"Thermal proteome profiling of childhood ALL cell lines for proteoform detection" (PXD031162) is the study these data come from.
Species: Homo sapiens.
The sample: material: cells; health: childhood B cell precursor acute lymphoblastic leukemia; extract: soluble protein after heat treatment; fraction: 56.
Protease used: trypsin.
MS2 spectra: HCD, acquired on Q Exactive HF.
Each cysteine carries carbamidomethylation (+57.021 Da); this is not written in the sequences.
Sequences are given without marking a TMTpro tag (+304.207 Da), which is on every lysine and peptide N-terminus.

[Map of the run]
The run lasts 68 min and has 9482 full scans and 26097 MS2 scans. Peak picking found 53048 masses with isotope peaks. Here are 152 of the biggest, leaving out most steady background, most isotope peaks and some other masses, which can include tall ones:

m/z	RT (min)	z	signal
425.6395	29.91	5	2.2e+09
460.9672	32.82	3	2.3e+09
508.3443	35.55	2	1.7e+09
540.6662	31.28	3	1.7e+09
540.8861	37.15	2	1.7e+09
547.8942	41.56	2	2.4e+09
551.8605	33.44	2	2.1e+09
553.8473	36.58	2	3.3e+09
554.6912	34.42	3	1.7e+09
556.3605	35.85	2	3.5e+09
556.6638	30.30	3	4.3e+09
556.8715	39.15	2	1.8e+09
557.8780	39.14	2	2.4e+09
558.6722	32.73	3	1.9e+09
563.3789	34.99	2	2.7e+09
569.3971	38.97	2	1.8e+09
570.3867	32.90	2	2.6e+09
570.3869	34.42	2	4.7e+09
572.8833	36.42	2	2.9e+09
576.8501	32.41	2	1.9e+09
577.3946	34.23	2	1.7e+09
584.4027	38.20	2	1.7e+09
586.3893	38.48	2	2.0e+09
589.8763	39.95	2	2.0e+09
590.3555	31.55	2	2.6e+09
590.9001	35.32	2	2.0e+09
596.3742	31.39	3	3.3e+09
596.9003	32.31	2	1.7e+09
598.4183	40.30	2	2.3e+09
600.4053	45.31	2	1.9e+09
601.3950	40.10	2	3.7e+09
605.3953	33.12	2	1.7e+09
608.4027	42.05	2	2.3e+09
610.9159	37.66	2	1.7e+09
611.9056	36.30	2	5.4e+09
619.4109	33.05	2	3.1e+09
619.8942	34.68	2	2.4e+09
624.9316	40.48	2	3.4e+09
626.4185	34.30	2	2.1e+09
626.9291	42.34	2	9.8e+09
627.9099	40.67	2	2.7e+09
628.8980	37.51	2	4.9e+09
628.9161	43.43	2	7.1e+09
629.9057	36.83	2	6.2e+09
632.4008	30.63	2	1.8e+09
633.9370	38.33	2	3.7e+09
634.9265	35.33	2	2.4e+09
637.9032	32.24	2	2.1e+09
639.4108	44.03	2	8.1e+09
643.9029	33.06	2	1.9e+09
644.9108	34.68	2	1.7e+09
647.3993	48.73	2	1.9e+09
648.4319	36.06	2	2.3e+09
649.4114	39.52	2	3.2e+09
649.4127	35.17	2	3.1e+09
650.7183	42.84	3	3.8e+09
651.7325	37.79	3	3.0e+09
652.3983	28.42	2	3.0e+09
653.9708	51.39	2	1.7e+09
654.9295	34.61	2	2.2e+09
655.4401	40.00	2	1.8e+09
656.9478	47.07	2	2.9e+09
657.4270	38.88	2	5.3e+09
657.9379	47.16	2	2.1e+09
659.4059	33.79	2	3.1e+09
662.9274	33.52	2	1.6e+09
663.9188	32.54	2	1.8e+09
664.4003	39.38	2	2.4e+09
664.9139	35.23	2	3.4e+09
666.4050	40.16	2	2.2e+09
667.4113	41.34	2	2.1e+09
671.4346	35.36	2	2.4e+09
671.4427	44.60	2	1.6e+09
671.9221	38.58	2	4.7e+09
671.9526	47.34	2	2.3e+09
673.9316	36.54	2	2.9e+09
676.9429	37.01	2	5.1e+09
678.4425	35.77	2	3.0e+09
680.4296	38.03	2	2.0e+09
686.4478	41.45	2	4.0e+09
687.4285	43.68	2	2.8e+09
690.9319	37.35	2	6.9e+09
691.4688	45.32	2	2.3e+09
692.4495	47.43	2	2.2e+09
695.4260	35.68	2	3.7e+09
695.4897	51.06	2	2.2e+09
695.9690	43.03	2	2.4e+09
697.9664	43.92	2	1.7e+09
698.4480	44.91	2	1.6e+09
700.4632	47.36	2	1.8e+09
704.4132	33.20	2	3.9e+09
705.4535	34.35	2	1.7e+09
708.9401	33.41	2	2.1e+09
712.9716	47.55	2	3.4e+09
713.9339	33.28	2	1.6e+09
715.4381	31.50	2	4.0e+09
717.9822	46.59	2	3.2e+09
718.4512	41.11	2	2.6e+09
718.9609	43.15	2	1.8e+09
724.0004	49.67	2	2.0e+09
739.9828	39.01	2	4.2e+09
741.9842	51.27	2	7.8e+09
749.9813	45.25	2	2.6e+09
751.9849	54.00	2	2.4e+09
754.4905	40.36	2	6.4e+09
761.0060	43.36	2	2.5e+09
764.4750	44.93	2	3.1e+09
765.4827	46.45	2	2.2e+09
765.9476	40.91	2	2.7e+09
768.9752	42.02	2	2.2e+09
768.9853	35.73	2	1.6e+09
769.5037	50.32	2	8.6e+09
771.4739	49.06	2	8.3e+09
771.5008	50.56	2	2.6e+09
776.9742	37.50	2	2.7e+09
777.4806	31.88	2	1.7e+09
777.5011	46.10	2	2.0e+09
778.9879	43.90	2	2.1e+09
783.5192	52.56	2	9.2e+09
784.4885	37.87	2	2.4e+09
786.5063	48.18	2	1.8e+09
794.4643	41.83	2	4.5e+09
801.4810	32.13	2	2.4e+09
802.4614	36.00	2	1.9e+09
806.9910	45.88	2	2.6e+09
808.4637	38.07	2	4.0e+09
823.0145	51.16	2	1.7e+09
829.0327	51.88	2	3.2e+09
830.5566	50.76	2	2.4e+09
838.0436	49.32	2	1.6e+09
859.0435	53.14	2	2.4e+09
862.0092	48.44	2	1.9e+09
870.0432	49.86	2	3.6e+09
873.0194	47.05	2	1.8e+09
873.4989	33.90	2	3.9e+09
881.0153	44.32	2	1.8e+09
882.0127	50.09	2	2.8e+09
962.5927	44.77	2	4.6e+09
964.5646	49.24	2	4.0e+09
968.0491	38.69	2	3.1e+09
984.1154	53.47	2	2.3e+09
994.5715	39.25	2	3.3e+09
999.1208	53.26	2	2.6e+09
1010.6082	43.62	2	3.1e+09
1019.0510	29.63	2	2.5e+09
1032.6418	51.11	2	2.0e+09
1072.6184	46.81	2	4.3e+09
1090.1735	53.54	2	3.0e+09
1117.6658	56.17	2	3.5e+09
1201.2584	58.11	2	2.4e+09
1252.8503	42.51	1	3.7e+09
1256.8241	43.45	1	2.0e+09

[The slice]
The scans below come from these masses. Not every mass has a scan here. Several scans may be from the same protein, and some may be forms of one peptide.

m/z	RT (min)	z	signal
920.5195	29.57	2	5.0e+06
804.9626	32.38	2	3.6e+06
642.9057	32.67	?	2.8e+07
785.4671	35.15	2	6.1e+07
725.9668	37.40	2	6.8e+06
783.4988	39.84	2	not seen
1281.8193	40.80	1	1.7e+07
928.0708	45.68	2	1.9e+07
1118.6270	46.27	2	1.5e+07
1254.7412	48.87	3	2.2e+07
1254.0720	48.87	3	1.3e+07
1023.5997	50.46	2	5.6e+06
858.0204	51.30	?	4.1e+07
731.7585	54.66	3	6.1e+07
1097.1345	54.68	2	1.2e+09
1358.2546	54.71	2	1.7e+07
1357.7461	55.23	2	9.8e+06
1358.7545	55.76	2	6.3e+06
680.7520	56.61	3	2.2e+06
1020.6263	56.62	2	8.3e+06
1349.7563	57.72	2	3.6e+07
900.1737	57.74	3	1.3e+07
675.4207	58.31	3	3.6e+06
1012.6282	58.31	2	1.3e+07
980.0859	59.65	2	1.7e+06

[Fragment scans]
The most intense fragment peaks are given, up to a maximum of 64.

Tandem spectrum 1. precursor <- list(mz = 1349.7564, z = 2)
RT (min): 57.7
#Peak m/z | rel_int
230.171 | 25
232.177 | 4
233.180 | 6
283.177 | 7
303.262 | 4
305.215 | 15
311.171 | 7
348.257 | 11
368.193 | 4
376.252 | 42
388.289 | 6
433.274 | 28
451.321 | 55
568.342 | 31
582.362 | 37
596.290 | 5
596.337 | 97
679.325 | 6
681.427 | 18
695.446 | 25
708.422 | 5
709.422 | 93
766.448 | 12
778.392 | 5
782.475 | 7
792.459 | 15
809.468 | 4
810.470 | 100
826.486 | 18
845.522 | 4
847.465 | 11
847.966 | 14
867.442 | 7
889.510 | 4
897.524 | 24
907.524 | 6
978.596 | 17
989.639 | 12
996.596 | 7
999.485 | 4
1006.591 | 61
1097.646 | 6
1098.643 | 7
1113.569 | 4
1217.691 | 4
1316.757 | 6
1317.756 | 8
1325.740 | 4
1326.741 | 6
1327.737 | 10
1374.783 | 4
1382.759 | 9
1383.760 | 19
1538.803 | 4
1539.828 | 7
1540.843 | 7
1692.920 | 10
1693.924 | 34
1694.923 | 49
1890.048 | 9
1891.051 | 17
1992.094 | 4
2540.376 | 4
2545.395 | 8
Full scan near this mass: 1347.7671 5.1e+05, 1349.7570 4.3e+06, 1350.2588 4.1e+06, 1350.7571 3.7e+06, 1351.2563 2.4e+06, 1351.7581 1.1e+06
Peptide call: AGYITPVPGGVGPMTVAMLMK (very strong)
Peak annotations:
305.22,tag ion
311.17,int VPGG
348.26,a1
368.19,int PGGVG
376.25,b1
433.27,b2
451.32,y1
568.34,a3
582.36,y2
596.34,b3
681.43,a4
695.45,y3
709.42,b4
782.48,a5
792.46,b5-H2O
809.47,y4-NH3
810.47,b5
826.49,y4
889.51,b6-H2O
897.52,y5
907.52,b6
978.60,a7
996.60,y6
1006.59,b7
1097.65,y7
1098.64,y7 isotope
1217.69,b10
1316.76,b11
1317.76,b11 isotope
1325.74,y9
1382.76,y10
1692.92,y14

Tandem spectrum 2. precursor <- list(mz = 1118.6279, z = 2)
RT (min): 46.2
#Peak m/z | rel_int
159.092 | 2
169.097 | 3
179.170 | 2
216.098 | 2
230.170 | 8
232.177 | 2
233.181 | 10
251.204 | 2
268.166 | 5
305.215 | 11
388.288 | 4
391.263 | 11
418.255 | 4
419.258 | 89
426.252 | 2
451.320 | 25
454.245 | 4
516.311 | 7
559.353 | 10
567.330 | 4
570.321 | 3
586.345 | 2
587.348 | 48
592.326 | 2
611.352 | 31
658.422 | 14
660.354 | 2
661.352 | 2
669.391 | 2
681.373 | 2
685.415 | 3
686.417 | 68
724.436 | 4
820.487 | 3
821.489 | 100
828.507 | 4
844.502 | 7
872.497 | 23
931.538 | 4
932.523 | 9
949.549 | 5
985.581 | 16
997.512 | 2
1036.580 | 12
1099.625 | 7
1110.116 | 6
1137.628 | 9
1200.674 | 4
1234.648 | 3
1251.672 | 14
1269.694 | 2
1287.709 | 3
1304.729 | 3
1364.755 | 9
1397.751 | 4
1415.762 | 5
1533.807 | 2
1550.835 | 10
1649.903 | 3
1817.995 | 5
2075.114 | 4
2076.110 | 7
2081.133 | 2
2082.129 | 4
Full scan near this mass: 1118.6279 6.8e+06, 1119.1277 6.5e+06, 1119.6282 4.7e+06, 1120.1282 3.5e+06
Peptide call: NPAVWLNTSQPLCK (very strong)
Peak annotations:
159.09,imm W
169.10,int PA
216.10,int NT
268.17,int PAV
305.22,tag ion
391.26,a1
419.26,b1
451.32,y1
454.25,int PAVW
516.31,b2
559.35,a3
567.33,int PAVWL
570.32,b3-NH3
587.35,b3
611.35,y2
658.42,a4
669.39,b4-NH3
681.37,int PAVWLN
686.42,b4
724.44,y3
821.49,y4
844.50,a5
872.50,b5
932.52,y5-NH3
949.55,y5
985.58,b6
1036.58,y6
1099.63,b7
1110.12,prec-NH3++
1137.63,y7
1200.67,b8
1234.65,y8-NH3
1251.67,y8
1269.69,b9-H2O
1287.71,b9
1364.76,y9
1397.75,b10-H2O
1415.76,b10
1533.81,y10-NH3
1550.84,y10
1649.90,y11
1818.00,y13

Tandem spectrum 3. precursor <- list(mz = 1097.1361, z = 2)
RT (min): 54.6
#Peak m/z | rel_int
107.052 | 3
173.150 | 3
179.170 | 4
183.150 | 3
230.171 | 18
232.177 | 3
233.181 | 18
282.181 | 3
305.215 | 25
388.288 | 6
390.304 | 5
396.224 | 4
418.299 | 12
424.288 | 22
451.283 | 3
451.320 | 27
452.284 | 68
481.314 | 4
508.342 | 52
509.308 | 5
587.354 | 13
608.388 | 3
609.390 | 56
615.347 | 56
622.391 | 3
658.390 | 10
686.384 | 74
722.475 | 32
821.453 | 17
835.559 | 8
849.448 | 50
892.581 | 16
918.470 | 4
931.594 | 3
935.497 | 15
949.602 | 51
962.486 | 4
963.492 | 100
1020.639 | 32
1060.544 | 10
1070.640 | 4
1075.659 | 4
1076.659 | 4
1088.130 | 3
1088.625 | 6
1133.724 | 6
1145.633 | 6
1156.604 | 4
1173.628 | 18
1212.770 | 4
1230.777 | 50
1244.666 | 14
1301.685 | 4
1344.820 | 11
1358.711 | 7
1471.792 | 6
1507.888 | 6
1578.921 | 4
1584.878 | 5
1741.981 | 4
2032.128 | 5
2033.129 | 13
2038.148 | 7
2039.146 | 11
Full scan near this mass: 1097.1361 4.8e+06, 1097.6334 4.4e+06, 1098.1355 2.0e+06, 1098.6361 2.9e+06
Peptide call: FYAYNPLAGGLLTGK (very strong)
Peak annotations:
282.18,int PLA
305.22,tag ion
396.22,int NPLA
424.29,a1
451.32,y1
452.28,b1
508.34,y2
509.31,int PLAGGL
587.35,a2
609.39,y3
615.35,b2
658.39,a3
686.38,b3
722.48,y4
821.45,a4
835.56,y5
849.45,b4
892.58,y6
931.59,y7-H2O
935.50,a5
949.60,y7
963.49,b5
1020.64,y8
1060.54,b6
1088.13,prec-H2O++
1088.63,prec-NH3++
1133.72,y9
1145.63,a7
1156.60,b7-NH3
1173.63,b7
1212.77,y10-H2O
1230.78,y10
1244.67,b8
1301.69,b9
1344.82,y11
1358.71,b10
1471.79,b11
1507.89,y12
1578.92,y13
1584.88,b12
1741.98,y14

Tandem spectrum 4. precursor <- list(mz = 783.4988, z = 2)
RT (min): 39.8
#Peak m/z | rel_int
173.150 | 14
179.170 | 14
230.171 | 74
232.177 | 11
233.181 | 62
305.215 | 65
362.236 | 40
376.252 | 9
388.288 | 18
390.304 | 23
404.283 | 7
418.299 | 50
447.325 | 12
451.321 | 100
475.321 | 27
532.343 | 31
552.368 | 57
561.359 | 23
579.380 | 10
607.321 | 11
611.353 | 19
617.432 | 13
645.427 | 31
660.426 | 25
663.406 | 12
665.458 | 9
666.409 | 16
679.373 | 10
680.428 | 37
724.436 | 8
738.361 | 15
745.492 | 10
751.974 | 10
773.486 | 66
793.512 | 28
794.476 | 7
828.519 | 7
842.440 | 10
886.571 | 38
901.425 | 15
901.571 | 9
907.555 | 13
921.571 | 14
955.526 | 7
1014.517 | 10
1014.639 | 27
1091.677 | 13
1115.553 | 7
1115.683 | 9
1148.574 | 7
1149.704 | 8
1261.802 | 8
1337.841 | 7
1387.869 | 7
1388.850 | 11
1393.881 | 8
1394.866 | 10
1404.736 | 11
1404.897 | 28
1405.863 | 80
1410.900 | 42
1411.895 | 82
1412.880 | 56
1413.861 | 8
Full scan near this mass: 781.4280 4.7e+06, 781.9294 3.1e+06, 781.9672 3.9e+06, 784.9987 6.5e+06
Peptide call: GLGLQIQTK (very strong)
Peak annotations:
305.22,tag ion
362.24,b1
447.33,a2
451.32,y1
475.32,b2
532.34,b3
552.37,y2
617.43,a4
645.43,b4
663.41,y3-NH3
680.43,y3
745.49,a5
773.49,b5
793.51,y4
886.57,b6
921.57,y5
1091.68,y7
1115.68,b8

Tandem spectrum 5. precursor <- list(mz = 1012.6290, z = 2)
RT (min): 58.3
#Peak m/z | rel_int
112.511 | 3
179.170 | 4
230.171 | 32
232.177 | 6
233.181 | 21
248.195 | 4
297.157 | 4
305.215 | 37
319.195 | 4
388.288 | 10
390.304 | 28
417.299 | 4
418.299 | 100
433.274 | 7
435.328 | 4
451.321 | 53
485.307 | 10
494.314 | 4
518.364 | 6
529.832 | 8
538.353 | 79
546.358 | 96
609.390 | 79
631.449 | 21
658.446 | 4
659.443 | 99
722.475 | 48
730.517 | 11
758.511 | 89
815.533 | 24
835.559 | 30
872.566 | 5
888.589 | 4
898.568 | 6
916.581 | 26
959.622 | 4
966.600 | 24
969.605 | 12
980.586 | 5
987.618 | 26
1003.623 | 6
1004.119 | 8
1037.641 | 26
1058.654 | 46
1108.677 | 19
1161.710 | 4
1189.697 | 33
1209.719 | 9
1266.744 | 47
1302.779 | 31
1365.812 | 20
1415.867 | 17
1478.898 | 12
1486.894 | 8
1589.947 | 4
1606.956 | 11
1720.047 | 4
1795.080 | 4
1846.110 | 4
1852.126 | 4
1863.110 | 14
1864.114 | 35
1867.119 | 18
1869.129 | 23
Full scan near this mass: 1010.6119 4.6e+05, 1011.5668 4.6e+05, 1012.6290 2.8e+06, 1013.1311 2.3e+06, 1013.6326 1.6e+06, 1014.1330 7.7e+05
Peptide call: LQLVGTAAMLLASK (very strong)
Peak annotations:
305.22,tag ion
390.30,a1
418.30,b1
451.32,y1
518.36,a2
538.35,y2
546.36,b2
609.39,y3
631.45,a3
659.44,b3
722.48,y4
730.52,a4
758.51,b4
815.53,b5
835.56,y5
888.59,a6
898.57,b6-H2O
916.58,b6
959.62,a7
966.60,y6
969.61,b7-H2O
987.62,b7
1003.62,prec-H2O++
1004.12,prec-NH3++
1037.64,y7
1058.65,b8
1108.68,y8
1189.70,b9
1209.72,y9
1266.74,y10
1302.78,b10
1365.81,y11
1415.87,b11
1478.90,y12
1486.89,b12
1606.96,y13

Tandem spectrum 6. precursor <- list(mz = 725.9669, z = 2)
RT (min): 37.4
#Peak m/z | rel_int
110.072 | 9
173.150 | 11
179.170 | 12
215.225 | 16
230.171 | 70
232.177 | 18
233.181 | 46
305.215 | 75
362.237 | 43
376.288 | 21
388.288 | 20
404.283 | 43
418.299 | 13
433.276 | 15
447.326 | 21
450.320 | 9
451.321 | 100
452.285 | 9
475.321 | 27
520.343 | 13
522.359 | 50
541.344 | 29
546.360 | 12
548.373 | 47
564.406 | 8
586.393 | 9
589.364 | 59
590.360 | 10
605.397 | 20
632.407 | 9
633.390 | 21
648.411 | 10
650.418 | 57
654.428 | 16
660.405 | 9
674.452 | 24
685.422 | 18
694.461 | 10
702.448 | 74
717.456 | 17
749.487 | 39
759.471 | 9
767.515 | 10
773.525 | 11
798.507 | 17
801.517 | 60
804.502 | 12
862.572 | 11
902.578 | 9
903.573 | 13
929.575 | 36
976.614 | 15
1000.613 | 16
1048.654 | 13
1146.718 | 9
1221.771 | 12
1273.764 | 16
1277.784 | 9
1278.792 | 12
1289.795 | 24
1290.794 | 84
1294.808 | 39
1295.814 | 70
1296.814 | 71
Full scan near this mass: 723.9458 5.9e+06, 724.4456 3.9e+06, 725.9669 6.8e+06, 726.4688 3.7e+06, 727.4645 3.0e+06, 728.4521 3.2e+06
Peptide call: GINLVQAK (very strong)
Peak annotations:
305.22,tag ion
362.24,b1
447.33,a2
451.32,y1
475.32,b2
522.36,y2
589.36,b3
632.41,y3-H2O
633.39,y3-NH3
650.42,y3
674.45,a4
685.42,b4-NH3
702.45,b4
717.46,prec-NH3++
749.49,y4
773.53,a5
801.52,b5
862.57,y5
929.58,b6
976.61,y6
1000.61,b7

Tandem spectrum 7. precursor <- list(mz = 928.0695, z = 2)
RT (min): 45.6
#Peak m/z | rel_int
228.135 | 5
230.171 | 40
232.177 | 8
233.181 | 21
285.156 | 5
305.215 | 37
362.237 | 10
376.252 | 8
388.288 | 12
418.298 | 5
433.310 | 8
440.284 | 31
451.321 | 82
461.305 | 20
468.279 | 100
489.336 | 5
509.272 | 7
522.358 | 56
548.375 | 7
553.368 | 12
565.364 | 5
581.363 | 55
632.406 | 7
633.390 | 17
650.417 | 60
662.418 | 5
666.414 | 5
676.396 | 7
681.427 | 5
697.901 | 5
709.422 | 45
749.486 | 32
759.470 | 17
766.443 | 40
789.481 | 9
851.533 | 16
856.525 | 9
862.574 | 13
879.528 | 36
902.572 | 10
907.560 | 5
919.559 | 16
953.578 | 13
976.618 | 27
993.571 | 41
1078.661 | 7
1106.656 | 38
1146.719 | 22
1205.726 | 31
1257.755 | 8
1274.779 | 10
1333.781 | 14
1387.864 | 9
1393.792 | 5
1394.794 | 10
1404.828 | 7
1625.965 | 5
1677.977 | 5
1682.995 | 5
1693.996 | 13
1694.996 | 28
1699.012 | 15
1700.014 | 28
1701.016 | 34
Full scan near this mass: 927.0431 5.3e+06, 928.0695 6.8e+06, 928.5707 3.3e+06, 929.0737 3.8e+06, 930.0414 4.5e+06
Against scan 6, this peptide measures about 404.21 Da heavier. Recurring here: that scan's y1, y2, y3, y4, y5 and y6. Moved by the same mass: that scan's b1 to 766.44 (b4 here), b2 to 879.53 (b5 here), b3 to 993.57 (b6 here), b4 to 1106.66 (b7 here), b5 to 1205.73 (b8 here).
Peptide call: YIQGINLVQAK (very strong)
Peak annotations:
228.14,int IN
285.16,int GIN
305.22,tag ion
433.31,y1-H2O
440.28,a1
451.32,y1
468.28,b1
522.36,y2
553.37,a2
581.36,b2
632.41,y3-H2O
633.39,y3-NH3
650.42,y3
681.43,a3
709.42,b3
749.49,y4
766.44,b4
851.53,a5
862.57,y5
879.53,b5
919.56,prec-NH3++
976.62,y6
993.57,b6
1078.66,a7
1106.66,b7
1146.72,y8
1205.73,b8
1257.76,y9-NH3
1274.78,y9
1333.78,b9
1387.86,y10
1404.83,b10

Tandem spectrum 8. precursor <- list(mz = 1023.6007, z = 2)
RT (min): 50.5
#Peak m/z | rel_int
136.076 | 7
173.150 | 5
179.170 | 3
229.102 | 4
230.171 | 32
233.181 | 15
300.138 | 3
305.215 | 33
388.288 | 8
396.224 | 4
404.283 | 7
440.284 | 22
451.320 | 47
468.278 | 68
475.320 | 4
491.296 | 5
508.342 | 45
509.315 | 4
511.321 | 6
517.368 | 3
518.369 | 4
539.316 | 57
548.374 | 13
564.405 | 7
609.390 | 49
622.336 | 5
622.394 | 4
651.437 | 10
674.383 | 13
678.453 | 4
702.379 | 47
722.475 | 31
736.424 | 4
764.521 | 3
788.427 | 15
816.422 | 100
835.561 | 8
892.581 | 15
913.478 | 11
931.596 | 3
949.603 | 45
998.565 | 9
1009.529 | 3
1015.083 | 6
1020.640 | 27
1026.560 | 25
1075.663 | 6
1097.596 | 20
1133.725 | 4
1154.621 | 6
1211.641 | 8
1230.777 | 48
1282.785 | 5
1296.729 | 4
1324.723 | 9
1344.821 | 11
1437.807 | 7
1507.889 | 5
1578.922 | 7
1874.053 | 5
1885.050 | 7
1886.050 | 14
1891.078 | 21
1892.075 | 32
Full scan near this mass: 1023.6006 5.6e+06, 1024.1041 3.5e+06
Against scan 3, the neutral mass is about 147.07 Da lighter. The peaks in common include that scan's y6, y7, y8, y9, y10, y11, y12 and y13. Shifted by that mass: that scan's b2 to 468.28 (b1 here), b3 to 539.32 (b2 here), b4 to 702.38 (b3 here), b5 to 816.42 (b4 here), b6 to 913.48 (b5 here).
Peptide call: YAYNPLAGGLLTGK (very strong)
Peak annotations:
136.08,imm Y
305.22,tag ion
396.22,int NPLA
440.28,a1
451.32,y1
468.28,b1
508.34,y2
511.32,a2
539.32,b2
609.39,y3
674.38,a3
702.38,b3
722.48,y4
788.43,a4
816.42,b4
835.56,y5
892.58,y6
913.48,b5
931.60,y7-H2O
949.60,y7
998.57,a6
1009.53,b6-NH3
1015.08,prec-NH3++
1020.64,y8
1026.56,b6
1097.60,b7
1133.73,y9
1154.62,b8
1211.64,b9
1230.78,y10
1296.73,a10
1324.72,b10
1344.82,y11
1437.81,b11
1507.89,y12
1578.92,y13

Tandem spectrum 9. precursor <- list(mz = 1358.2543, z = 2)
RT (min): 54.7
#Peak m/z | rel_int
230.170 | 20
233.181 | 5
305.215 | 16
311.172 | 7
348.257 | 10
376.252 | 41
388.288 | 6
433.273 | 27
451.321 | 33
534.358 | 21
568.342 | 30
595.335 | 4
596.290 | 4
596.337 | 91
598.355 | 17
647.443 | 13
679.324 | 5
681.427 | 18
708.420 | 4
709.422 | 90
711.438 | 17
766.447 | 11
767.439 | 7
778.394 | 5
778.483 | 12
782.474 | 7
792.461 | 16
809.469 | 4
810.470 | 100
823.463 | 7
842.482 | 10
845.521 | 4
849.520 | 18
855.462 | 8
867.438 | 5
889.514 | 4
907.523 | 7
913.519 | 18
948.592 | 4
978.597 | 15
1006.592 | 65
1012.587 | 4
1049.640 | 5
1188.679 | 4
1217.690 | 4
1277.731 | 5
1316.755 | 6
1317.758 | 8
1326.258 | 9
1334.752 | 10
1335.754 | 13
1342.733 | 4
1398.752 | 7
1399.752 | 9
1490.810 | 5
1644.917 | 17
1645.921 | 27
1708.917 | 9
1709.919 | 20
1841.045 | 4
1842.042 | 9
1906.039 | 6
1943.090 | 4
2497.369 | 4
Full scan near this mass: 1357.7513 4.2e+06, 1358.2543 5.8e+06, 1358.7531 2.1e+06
Peptide call: AGYITPVPGGVGPMTVAMLM[Oxidation]K isolated at M+1 (very strong)
Peak annotations:
305.22,tag ion
311.17,int VPGG
348.26,a1
376.25,b1
433.27,b2
451.32,y1
534.36,y2-CH4SO
568.34,a3
596.34,b3
598.36,y2
647.44,y3-CH4SO
681.43,a4
709.42,b4
711.44,y3
778.48,y4-CH4SO
782.47,a5
792.46,b5-H2O
810.47,b5
842.48,y4
849.52,y5-CH4SO
889.51,b6-H2O
907.52,b6
913.52,y5
948.59,y6-CH4SO
978.60,a7
1006.59,b7
1012.59,y6
1049.64,y7-CH4SO
1217.69,b10
1277.73,y9-CH4SO
1316.76,b11
1317.76,b11 isotope
1334.75,y10-CH4SO
1335.75,y10-CH4SO isotope
1398.75,y10
1399.75,y10 isotope
1644.92,y14-CH4SO
1645.92,y14-CH4SO isotope
1708.92,y14
1709.92,y14 isotope
1841.05,y16-CH4SO
1842.04,y16-CH4SO isotope

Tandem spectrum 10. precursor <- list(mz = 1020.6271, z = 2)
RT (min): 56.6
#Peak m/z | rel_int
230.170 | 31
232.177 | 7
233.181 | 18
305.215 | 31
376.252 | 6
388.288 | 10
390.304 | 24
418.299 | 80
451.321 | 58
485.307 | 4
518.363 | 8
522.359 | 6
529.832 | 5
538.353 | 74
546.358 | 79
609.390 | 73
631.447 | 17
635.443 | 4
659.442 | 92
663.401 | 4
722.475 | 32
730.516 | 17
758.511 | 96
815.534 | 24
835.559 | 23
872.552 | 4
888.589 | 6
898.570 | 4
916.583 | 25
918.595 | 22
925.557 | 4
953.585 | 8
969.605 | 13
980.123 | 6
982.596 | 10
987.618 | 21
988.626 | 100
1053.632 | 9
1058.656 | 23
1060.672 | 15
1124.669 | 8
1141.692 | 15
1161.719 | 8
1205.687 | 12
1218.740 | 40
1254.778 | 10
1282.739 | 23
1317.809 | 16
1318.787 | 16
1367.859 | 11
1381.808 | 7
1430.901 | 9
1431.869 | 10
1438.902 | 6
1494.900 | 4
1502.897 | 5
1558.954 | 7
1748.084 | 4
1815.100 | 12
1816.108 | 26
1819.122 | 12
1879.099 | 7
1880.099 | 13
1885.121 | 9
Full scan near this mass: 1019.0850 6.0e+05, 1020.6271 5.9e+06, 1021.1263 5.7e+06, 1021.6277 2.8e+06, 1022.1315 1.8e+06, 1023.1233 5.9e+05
Against scan 5, the neutral mass is about 16.00 Da heavier. The peaks in common include scan 5's b6, b7, b8, y1, y2, y3, y4 and y5. Moved by the same mass: scan 5's b9 to 1205.69, b10 to 1318.79, b11 to 1431.87, b12 to 1502.90, y6 to 982.60.
Peptide call: LQLVGTAAM[Oxidation]LLASK (very strong)
Peak annotations:
305.22,tag ion
390.30,a1
418.30,b1
451.32,y1
518.36,a2
538.35,y2
546.36,b2
609.39,y3
631.45,a3
659.44,b3
722.48,y4
730.52,a4
758.51,b4
815.53,b5
835.56,y5
888.59,a6
898.57,b6-H2O
916.58,b6
918.60,y6-CH4SO
969.61,b7-H2O
982.60,y6
987.62,b7
988.63,prec-CH4SO++
1053.63,y7
1058.66,b8
1060.67,y8-CH4SO
1124.67,y8
1141.69,b9-CH4SO
1161.72,y9-CH4SO
1205.69,b9
1218.74,y10-CH4SO
1254.78,b10-CH4SO
1282.74,y10
1317.81,y11-CH4SO
1318.79,b10
1367.86,b11-CH4SO
1381.81,y11
1430.90,y12-CH4SO
1431.87,b11
1438.90,b12-CH4SO
1494.90,y12
1502.90,b12
1558.95,y13-CH4SO

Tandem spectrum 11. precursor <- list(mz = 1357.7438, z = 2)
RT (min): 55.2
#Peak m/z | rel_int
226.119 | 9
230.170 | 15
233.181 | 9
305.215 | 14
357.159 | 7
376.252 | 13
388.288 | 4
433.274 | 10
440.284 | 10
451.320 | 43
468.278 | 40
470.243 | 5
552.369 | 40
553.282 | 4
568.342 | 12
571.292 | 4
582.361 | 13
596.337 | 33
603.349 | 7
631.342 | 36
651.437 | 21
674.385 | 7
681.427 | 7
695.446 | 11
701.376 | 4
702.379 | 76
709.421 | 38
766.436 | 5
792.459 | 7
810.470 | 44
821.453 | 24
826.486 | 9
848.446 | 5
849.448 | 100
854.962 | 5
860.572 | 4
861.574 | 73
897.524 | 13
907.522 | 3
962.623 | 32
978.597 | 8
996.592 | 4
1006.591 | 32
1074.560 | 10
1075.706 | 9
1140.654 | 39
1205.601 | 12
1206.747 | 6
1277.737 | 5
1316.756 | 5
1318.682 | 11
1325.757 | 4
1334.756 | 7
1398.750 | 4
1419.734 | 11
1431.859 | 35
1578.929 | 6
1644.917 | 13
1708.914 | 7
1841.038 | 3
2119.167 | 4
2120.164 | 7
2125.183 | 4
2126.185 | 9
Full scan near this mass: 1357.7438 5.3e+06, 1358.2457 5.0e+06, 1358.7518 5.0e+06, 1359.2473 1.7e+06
Compared with scan 1, the neutral mass is about 15.97 Da heavier. The peaks in common include scan 1's b7, b11, y1, y2, y3, y4, y5 and y6. Moved by the same mass: scan 1's y10 to 1398.75, y14 to 1708.91.
Peptide call: AGYITPVPGGVGPM[Oxidation]TVAMLMK (strong)
Peak annotations:
305.22,tag ion
376.25,b1
433.27,b2
451.32,y1
568.34,a3
582.36,y2
596.34,b3
681.43,a4
695.45,y3
709.42,b4
792.46,b5-H2O
810.47,b5
826.49,y4
854.96,y14++
897.52,y5
907.52,b6
978.60,a7
996.59,y6
1006.59,b7
1277.74,y9-CH4SO
1316.76,b11
1325.76,prec-CH4SO++
1334.76,y10-CH4SO
1398.75,y10
1644.92,y14-CH4SO
1708.91,y14
1841.04,y16-CH4SO
2119.17,y18
2120.16,y18 isotope

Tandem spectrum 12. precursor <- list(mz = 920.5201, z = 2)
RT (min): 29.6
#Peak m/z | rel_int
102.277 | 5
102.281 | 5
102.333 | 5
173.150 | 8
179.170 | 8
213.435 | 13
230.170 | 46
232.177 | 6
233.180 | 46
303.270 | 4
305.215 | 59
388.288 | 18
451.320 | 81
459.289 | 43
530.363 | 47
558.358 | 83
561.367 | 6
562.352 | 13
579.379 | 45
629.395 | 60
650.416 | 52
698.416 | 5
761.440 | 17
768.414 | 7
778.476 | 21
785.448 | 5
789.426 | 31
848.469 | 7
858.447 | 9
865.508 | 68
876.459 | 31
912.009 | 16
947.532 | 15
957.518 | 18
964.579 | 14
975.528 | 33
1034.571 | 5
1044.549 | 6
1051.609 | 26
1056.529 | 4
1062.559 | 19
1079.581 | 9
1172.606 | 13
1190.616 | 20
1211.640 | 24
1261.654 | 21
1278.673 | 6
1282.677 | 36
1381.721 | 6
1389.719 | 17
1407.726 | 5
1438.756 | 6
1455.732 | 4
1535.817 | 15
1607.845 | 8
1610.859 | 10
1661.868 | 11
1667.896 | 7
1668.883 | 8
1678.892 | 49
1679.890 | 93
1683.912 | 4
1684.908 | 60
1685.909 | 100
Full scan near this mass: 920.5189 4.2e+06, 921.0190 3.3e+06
Peptide call: PGVACSVSQAQK (very strong)
Peak annotations:
305.22,tag ion
451.32,y1
459.29,b2
530.36,a3
558.36,b3
561.37,y2-H2O
562.35,y2-NH3
579.38,y2
629.40,b4
650.42,y3
778.48,y4
789.43,b5
858.45,b6-H2O
865.51,y5
876.46,b6
912.01,prec-NH3++
947.53,a7
957.52,b7-H2O
964.58,y6
975.53,b7
1034.57,a8
1044.55,b8-H2O
1051.61,y7
1062.56,b8
1172.61,b9-H2O
1190.62,b9
1211.64,y8
1261.65,b10
1282.68,y9
1389.72,b11
1438.76,y11

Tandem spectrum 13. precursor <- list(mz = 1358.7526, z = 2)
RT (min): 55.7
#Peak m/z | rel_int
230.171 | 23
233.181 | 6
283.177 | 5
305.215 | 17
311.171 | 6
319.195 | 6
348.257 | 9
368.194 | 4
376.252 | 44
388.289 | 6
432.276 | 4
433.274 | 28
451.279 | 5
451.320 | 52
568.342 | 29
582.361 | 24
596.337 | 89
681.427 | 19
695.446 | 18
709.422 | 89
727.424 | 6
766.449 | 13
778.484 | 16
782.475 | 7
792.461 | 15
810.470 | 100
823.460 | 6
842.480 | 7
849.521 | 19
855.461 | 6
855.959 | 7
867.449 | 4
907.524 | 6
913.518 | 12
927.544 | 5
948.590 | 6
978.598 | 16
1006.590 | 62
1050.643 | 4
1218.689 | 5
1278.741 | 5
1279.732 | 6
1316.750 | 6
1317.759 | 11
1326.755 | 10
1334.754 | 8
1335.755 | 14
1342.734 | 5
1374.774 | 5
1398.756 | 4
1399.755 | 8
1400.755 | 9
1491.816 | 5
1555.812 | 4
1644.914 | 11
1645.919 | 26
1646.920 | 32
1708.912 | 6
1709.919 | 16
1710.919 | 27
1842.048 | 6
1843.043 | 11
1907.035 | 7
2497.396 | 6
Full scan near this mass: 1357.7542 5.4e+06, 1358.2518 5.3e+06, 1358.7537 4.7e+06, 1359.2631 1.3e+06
Peptide call: AGYITPVPGGVGPMTVAM[Oxidation]LMK isolated at M+2 (very strong)
Peak annotations:
305.22,tag ion
311.17,int VPGG
348.26,a1
368.19,int PGGVG
376.25,b1
433.27,b2
451.32,y1
568.34,a3
582.36,y2
596.34,b3
681.43,a4
695.45,y3
709.42,b4
778.48,y4-CH4SO
782.48,a5
792.46,b5-H2O
810.47,b5
842.48,y4
849.52,y5-CH4SO
907.52,b6
913.52,y5
948.59,y6-CH4SO
978.60,a7
1006.59,b7
1316.75,b11
1317.76,b11 isotope
1334.75,y10-CH4SO
1335.76,y10-CH4SO isotope
1398.76,y10
1399.76,y10 isotope
1400.76,y10 2nd isotope
1644.91,y14-CH4SO
1645.92,y14-CH4SO isotope
1646.92,y14-CH4SO 2nd isotope
1708.91,y14
1709.92,y14 isotope
1710.92,y14 2nd isotope

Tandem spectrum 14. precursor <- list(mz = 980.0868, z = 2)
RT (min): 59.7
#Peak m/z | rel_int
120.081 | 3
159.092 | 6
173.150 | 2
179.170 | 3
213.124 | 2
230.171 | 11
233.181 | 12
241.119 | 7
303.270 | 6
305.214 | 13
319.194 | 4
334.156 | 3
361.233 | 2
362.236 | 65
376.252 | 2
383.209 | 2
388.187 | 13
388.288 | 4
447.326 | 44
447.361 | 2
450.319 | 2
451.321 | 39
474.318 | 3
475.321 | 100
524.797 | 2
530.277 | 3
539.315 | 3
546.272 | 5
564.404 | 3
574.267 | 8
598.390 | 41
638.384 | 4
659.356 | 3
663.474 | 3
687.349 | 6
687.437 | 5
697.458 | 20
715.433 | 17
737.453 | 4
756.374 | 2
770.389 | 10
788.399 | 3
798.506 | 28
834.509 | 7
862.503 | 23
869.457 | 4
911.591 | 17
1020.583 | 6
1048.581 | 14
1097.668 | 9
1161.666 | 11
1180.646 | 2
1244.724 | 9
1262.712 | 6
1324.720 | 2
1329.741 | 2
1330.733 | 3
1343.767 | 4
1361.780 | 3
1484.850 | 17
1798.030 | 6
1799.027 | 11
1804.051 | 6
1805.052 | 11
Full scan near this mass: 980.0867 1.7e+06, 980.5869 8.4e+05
Peptide call: GIPE[Methyl]FWLTVFK (strong)
Peak annotations:
120.08,imm F
159.09,imm W
213.12,int PE[Methyl]-CO
241.12,int PE[Methyl]
305.21,tag ion
334.16,int FW
362.24,b1
388.19,int PE[Methyl]F
447.33,a2
451.32,y1
475.32,b2
574.27,int PE[Methyl]FW
598.39,y2
687.35,int PE[Methyl]FWL
687.44,a4
697.46,y3
715.43,b4
788.40,int PE[Methyl]FWLT
798.51,y4
834.51,a5
862.50,b5
911.59,y5
1020.58,a6
1048.58,b6
1097.67,y6
1161.67,b7
1262.71,b8
1343.77,b9-H2O
1361.78,b9
1484.85,y9

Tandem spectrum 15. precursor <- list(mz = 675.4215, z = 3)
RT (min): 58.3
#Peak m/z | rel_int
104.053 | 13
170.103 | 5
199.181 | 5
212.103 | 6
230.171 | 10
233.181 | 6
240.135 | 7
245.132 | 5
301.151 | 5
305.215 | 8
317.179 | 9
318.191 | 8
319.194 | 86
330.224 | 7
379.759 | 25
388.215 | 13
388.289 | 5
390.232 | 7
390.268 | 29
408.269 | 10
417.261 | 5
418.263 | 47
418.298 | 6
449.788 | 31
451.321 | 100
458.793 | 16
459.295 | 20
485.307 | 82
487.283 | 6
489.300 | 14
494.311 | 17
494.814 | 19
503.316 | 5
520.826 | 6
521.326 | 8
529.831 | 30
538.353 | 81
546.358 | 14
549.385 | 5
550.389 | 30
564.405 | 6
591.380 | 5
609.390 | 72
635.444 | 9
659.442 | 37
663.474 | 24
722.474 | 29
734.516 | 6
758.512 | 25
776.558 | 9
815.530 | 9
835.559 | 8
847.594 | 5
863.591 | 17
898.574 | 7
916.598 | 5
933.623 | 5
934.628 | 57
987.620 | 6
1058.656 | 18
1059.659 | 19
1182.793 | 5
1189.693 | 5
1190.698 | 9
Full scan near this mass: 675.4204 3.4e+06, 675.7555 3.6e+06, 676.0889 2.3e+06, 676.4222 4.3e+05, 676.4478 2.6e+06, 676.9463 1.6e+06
Same neutral mass as scan 5, in a different charge state and at about the same time. The peaks in common include that scan's b7, b8, b9, y1, y2, y3, y4 and y5.
Peptide call: LQLVGTAAMLLASK (very strong)
Peak annotations:
104.05,imm M
301.15,int GTAA
305.22,tag ion
418.30,b1
451.32,y1
521.33,y2-NH3
538.35,y2
546.36,b2
591.38,y3-H2O
609.39,y3
659.44,b3
722.47,y4
758.51,b4
815.53,b5
835.56,y5
898.57,b6-H2O
987.62,b7
1058.66,b8
1059.66,b8 isotope
1189.69,b9

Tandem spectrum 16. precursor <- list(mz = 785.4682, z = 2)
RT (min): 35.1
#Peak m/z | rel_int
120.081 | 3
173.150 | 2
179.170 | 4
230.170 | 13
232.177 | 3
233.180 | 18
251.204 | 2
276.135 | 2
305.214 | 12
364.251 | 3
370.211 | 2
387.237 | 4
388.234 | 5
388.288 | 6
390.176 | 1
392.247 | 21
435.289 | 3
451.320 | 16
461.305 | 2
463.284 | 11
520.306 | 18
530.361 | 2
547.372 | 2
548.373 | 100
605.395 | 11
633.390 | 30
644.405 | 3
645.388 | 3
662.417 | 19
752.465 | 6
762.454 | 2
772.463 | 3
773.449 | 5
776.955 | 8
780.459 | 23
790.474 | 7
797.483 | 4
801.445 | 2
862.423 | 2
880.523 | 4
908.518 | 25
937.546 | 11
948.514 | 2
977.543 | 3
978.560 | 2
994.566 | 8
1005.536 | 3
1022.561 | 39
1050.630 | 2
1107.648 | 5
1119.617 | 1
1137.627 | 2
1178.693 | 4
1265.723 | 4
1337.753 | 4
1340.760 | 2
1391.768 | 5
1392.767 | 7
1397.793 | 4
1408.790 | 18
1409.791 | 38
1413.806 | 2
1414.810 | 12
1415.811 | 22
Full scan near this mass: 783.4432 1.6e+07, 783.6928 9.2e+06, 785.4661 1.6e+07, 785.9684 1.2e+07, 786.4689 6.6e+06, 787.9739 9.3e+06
Peptide call: SAGLFQNPK (very strong)
Peak annotations:
120.08,imm F
276.14,int FQ
305.21,tag ion
364.25,a1
390.18,int FQN
392.25,b1
435.29,a2
451.32,y1
463.28,b2
520.31,b3
530.36,y2-H2O
548.37,y2
605.40,a4
633.39,b4
644.41,y3-H2O
645.39,y3-NH3
662.42,y3
752.47,a5
762.45,b5-H2O
772.46,y4-H2O
773.45,y4-NH3
776.96,prec-NH3++
780.46,b5
790.47,y4
880.52,a6
908.52,b6
937.55,y5
994.57,a7
1005.54,b7-NH3
1022.56,b7
1050.63,y6
1107.65,y7
1119.62,b8
1178.69,y8

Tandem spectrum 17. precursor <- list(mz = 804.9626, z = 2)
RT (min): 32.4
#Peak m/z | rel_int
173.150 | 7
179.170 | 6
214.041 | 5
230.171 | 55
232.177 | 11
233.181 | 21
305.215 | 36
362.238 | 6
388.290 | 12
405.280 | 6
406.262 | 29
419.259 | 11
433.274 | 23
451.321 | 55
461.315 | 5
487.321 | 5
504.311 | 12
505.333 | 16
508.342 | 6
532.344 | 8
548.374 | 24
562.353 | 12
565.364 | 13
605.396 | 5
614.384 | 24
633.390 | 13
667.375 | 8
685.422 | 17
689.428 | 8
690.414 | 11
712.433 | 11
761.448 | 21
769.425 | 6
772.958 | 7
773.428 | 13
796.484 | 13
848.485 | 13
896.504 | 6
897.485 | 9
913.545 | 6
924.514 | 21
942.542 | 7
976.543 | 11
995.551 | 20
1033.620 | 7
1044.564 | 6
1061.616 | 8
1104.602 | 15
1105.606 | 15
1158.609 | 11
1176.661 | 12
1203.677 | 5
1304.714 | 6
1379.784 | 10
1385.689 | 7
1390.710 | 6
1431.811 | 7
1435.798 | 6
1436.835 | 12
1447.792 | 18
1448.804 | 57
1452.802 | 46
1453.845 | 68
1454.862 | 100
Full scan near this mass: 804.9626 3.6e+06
Peptide call: TVGAGAYAYK (strong)
Peak annotations:
305.22,tag ion
406.26,b1
451.32,y1
487.32,b2-H2O
505.33,b2
562.35,b3
605.40,a4
614.38,y2
633.39,b4
685.42,y3
690.41,b5
761.45,b6
848.49,y4
924.51,b7
976.54,y6
995.55,b8
1104.60,y8
1105.61,y8 isotope
1158.61,b9
1203.68,y9

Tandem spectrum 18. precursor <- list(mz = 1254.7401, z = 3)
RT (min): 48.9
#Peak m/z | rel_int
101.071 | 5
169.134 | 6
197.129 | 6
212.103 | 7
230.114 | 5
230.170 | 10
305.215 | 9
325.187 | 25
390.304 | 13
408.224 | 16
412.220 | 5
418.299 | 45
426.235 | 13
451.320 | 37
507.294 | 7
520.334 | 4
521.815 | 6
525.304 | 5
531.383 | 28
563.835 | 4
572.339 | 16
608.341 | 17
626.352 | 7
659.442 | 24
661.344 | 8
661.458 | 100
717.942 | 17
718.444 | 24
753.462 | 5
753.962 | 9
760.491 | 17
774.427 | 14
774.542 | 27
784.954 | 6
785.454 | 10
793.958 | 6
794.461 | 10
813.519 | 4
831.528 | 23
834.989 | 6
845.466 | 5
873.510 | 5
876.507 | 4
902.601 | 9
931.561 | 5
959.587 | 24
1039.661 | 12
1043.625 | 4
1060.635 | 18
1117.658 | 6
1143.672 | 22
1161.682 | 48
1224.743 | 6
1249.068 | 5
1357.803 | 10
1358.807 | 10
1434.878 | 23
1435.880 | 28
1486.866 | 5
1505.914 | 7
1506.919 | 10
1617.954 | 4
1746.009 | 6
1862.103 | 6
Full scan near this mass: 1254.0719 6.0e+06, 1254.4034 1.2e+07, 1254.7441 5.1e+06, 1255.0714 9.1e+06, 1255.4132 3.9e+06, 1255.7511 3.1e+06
Peptide call: IIQTAQTTPVQTVTIVQQAPLGQHQLPIK isolated at M+2 (moderate); or IIQTAQTTPVQTVTIVQQ[Deamidated]APLGQHQLPIK isolated at M+1 (very weak); or IIQTAQTTPVQTVTIVQ[Deamidated]QAPLGQHQLPIK isolated at M+1 (very weak)
Either deamidation, or the instrument picked a heavier isotope.
Peak annotations under the best match:
101.07,imm Q
169.13,int PV-CO
197.13,int PV
212.10,int QT-H2O
230.11,int QT
305.22,tag ion
325.19,int PVQ
390.30,a1
418.30,b1
426.24,int TPVQ
451.32,y1
520.33,y6++
525.30,int PVQTV
531.38,b2
626.35,int PVQTVT
659.44,b3
661.34,int PLGQHQ
661.46,y3
717.94,y10++
718.44,y10++ isotope
753.46,y11++
753.96,y11++ isotope
760.49,b4
774.54,y4
813.52,b5-H2O
831.53,b5
902.60,y5
959.59,b6
1039.66,y6
1060.64,b7
1143.67,b8-H2O
1161.68,b8
1224.74,y8
1357.80,b10
1358.81,b10 isotope
1434.88,y10
1435.88,y10 isotope
1505.91,y11
1506.92,y11 isotope

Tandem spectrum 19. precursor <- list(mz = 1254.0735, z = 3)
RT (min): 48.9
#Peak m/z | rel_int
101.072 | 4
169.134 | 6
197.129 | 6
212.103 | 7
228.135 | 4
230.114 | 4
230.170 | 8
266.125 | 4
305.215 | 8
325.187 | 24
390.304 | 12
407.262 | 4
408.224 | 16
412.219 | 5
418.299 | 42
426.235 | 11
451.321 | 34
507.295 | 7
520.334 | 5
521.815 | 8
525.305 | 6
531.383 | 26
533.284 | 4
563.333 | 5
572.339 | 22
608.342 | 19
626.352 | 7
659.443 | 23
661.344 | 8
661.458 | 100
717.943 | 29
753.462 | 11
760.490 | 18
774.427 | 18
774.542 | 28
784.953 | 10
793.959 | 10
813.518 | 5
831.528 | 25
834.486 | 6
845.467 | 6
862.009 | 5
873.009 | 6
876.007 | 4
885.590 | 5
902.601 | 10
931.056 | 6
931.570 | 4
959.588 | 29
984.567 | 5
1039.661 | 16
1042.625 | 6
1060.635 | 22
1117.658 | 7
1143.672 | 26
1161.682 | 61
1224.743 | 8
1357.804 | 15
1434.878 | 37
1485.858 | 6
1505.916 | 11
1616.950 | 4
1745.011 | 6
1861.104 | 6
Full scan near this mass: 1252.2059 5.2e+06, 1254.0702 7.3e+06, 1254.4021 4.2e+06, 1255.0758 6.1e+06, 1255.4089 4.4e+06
Peptide call: IIQTAQTTPVQTVTIVQQAPLGQHQLPIK (very strong)
Peak annotations:
101.07,imm Q
169.13,int PV-CO
197.13,int PV
212.10,int QT-H2O
228.14,int VQ
230.11,int QT
266.13,int QH
305.22,tag ion
325.19,int PVQ
390.30,a1
418.30,b1
426.24,int TPVQ
451.32,y1
520.33,y6++
525.31,int PVQTV
531.38,b2
533.28,int PLGQH
626.35,int PVQTVT
659.44,b3
661.34,int PLGQHQ
661.46,y3
717.94,y10++
753.46,y11++
760.49,b4
774.54,y4
813.52,b5-H2O
831.53,b5
873.01,y13-NH3++
902.60,y5
931.06,y14++
959.59,b6
1039.66,y6
1042.63,b7-H2O
1060.64,b7
1143.67,b8-H2O
1161.68,b8
1224.74,y8
1357.80,b10
1434.88,y10
1485.86,b11
1505.92,y11
1616.95,y12-NH3
1745.01,y13-NH3
1861.10,y14

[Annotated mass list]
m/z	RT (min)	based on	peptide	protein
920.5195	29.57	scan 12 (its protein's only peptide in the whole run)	PGVACSVSQAQK	RPL9 (rests on one peptide)
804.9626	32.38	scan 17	TVGAGAYAYK	AIFM1
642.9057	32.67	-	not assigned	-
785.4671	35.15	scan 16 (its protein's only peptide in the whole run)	SAGLFQNPK	CCS (rests on one peptide)
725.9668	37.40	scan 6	GINLVQAK	MRPL12
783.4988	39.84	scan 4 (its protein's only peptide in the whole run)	GLGLQIQTK	EP300 (rests on one peptide)
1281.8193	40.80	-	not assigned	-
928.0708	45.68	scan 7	YIQGINLVQAK	MRPL12
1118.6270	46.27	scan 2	NPAVWLNTSQPLCK	MBD2
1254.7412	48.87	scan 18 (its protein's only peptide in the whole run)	IIQTAQTTPVQTVTIVQQAPLGQHQLPIK isolated at M+2 (uncertain)	FOXK2 (rests on one peptide)
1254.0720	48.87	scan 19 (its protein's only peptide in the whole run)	IIQTAQTTPVQTVTIVQQAPLGQHQLPIK	FOXK2 (rests on one peptide)
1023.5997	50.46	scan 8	YAYNPLAGGLLTGK	AKR7A2 (or a close relative)
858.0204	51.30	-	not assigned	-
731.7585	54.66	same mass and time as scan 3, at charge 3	FYAYNPLAGGLLTGK	AKR7A2 (or a close relative)
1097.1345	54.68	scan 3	FYAYNPLAGGLLTGK	AKR7A2 (or a close relative)
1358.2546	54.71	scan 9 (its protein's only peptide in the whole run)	AGYITPVPGGVGPMTVAMLM[Oxidation]K isolated at M+1	MTHFD2 (rests on one peptide)
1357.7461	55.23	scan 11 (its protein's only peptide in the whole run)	AGYITPVPGGVGPM[Oxidation]TVAMLMK	MTHFD2 (rests on one peptide)
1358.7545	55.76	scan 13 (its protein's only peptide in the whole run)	AGYITPVPGGVGPMTVAM[Oxidation]LMK isolated at M+2	MTHFD2 (rests on one peptide)
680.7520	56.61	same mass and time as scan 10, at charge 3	LQLVGTAAM[Oxidation]LLASK	CCNA2 (or a close relative)
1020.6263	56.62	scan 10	LQLVGTAAM[Oxidation]LLASK	CCNA2 (or a close relative)
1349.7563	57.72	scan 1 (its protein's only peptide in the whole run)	AGYITPVPGGVGPMTVAMLMK	MTHFD2 (rests on one peptide)
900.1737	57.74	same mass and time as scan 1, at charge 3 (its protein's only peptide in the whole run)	AGYITPVPGGVGPMTVAMLMK	MTHFD2 (rests on one peptide)
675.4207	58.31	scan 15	LQLVGTAAMLLASK	CCNA2 (or a close relative)
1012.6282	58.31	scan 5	LQLVGTAAMLLASK	CCNA2 (or a close relative)
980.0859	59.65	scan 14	GIPE[Methyl]FWLTVFK	NAP1L1

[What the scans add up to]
- Scans 3 and 8: 2 peptides of Aflatoxin B1 aldehyde reductase member 2 (AKR7A2, O43488). These scans cover residues 222-236 of its 359 residues. Each could also come from a close relative.
- Scans 6 and 7: 2 peptides of Large ribosomal subunit protein bL12m (MRPL12, P52815). These scans cover residues 152-162 of its 198 residues.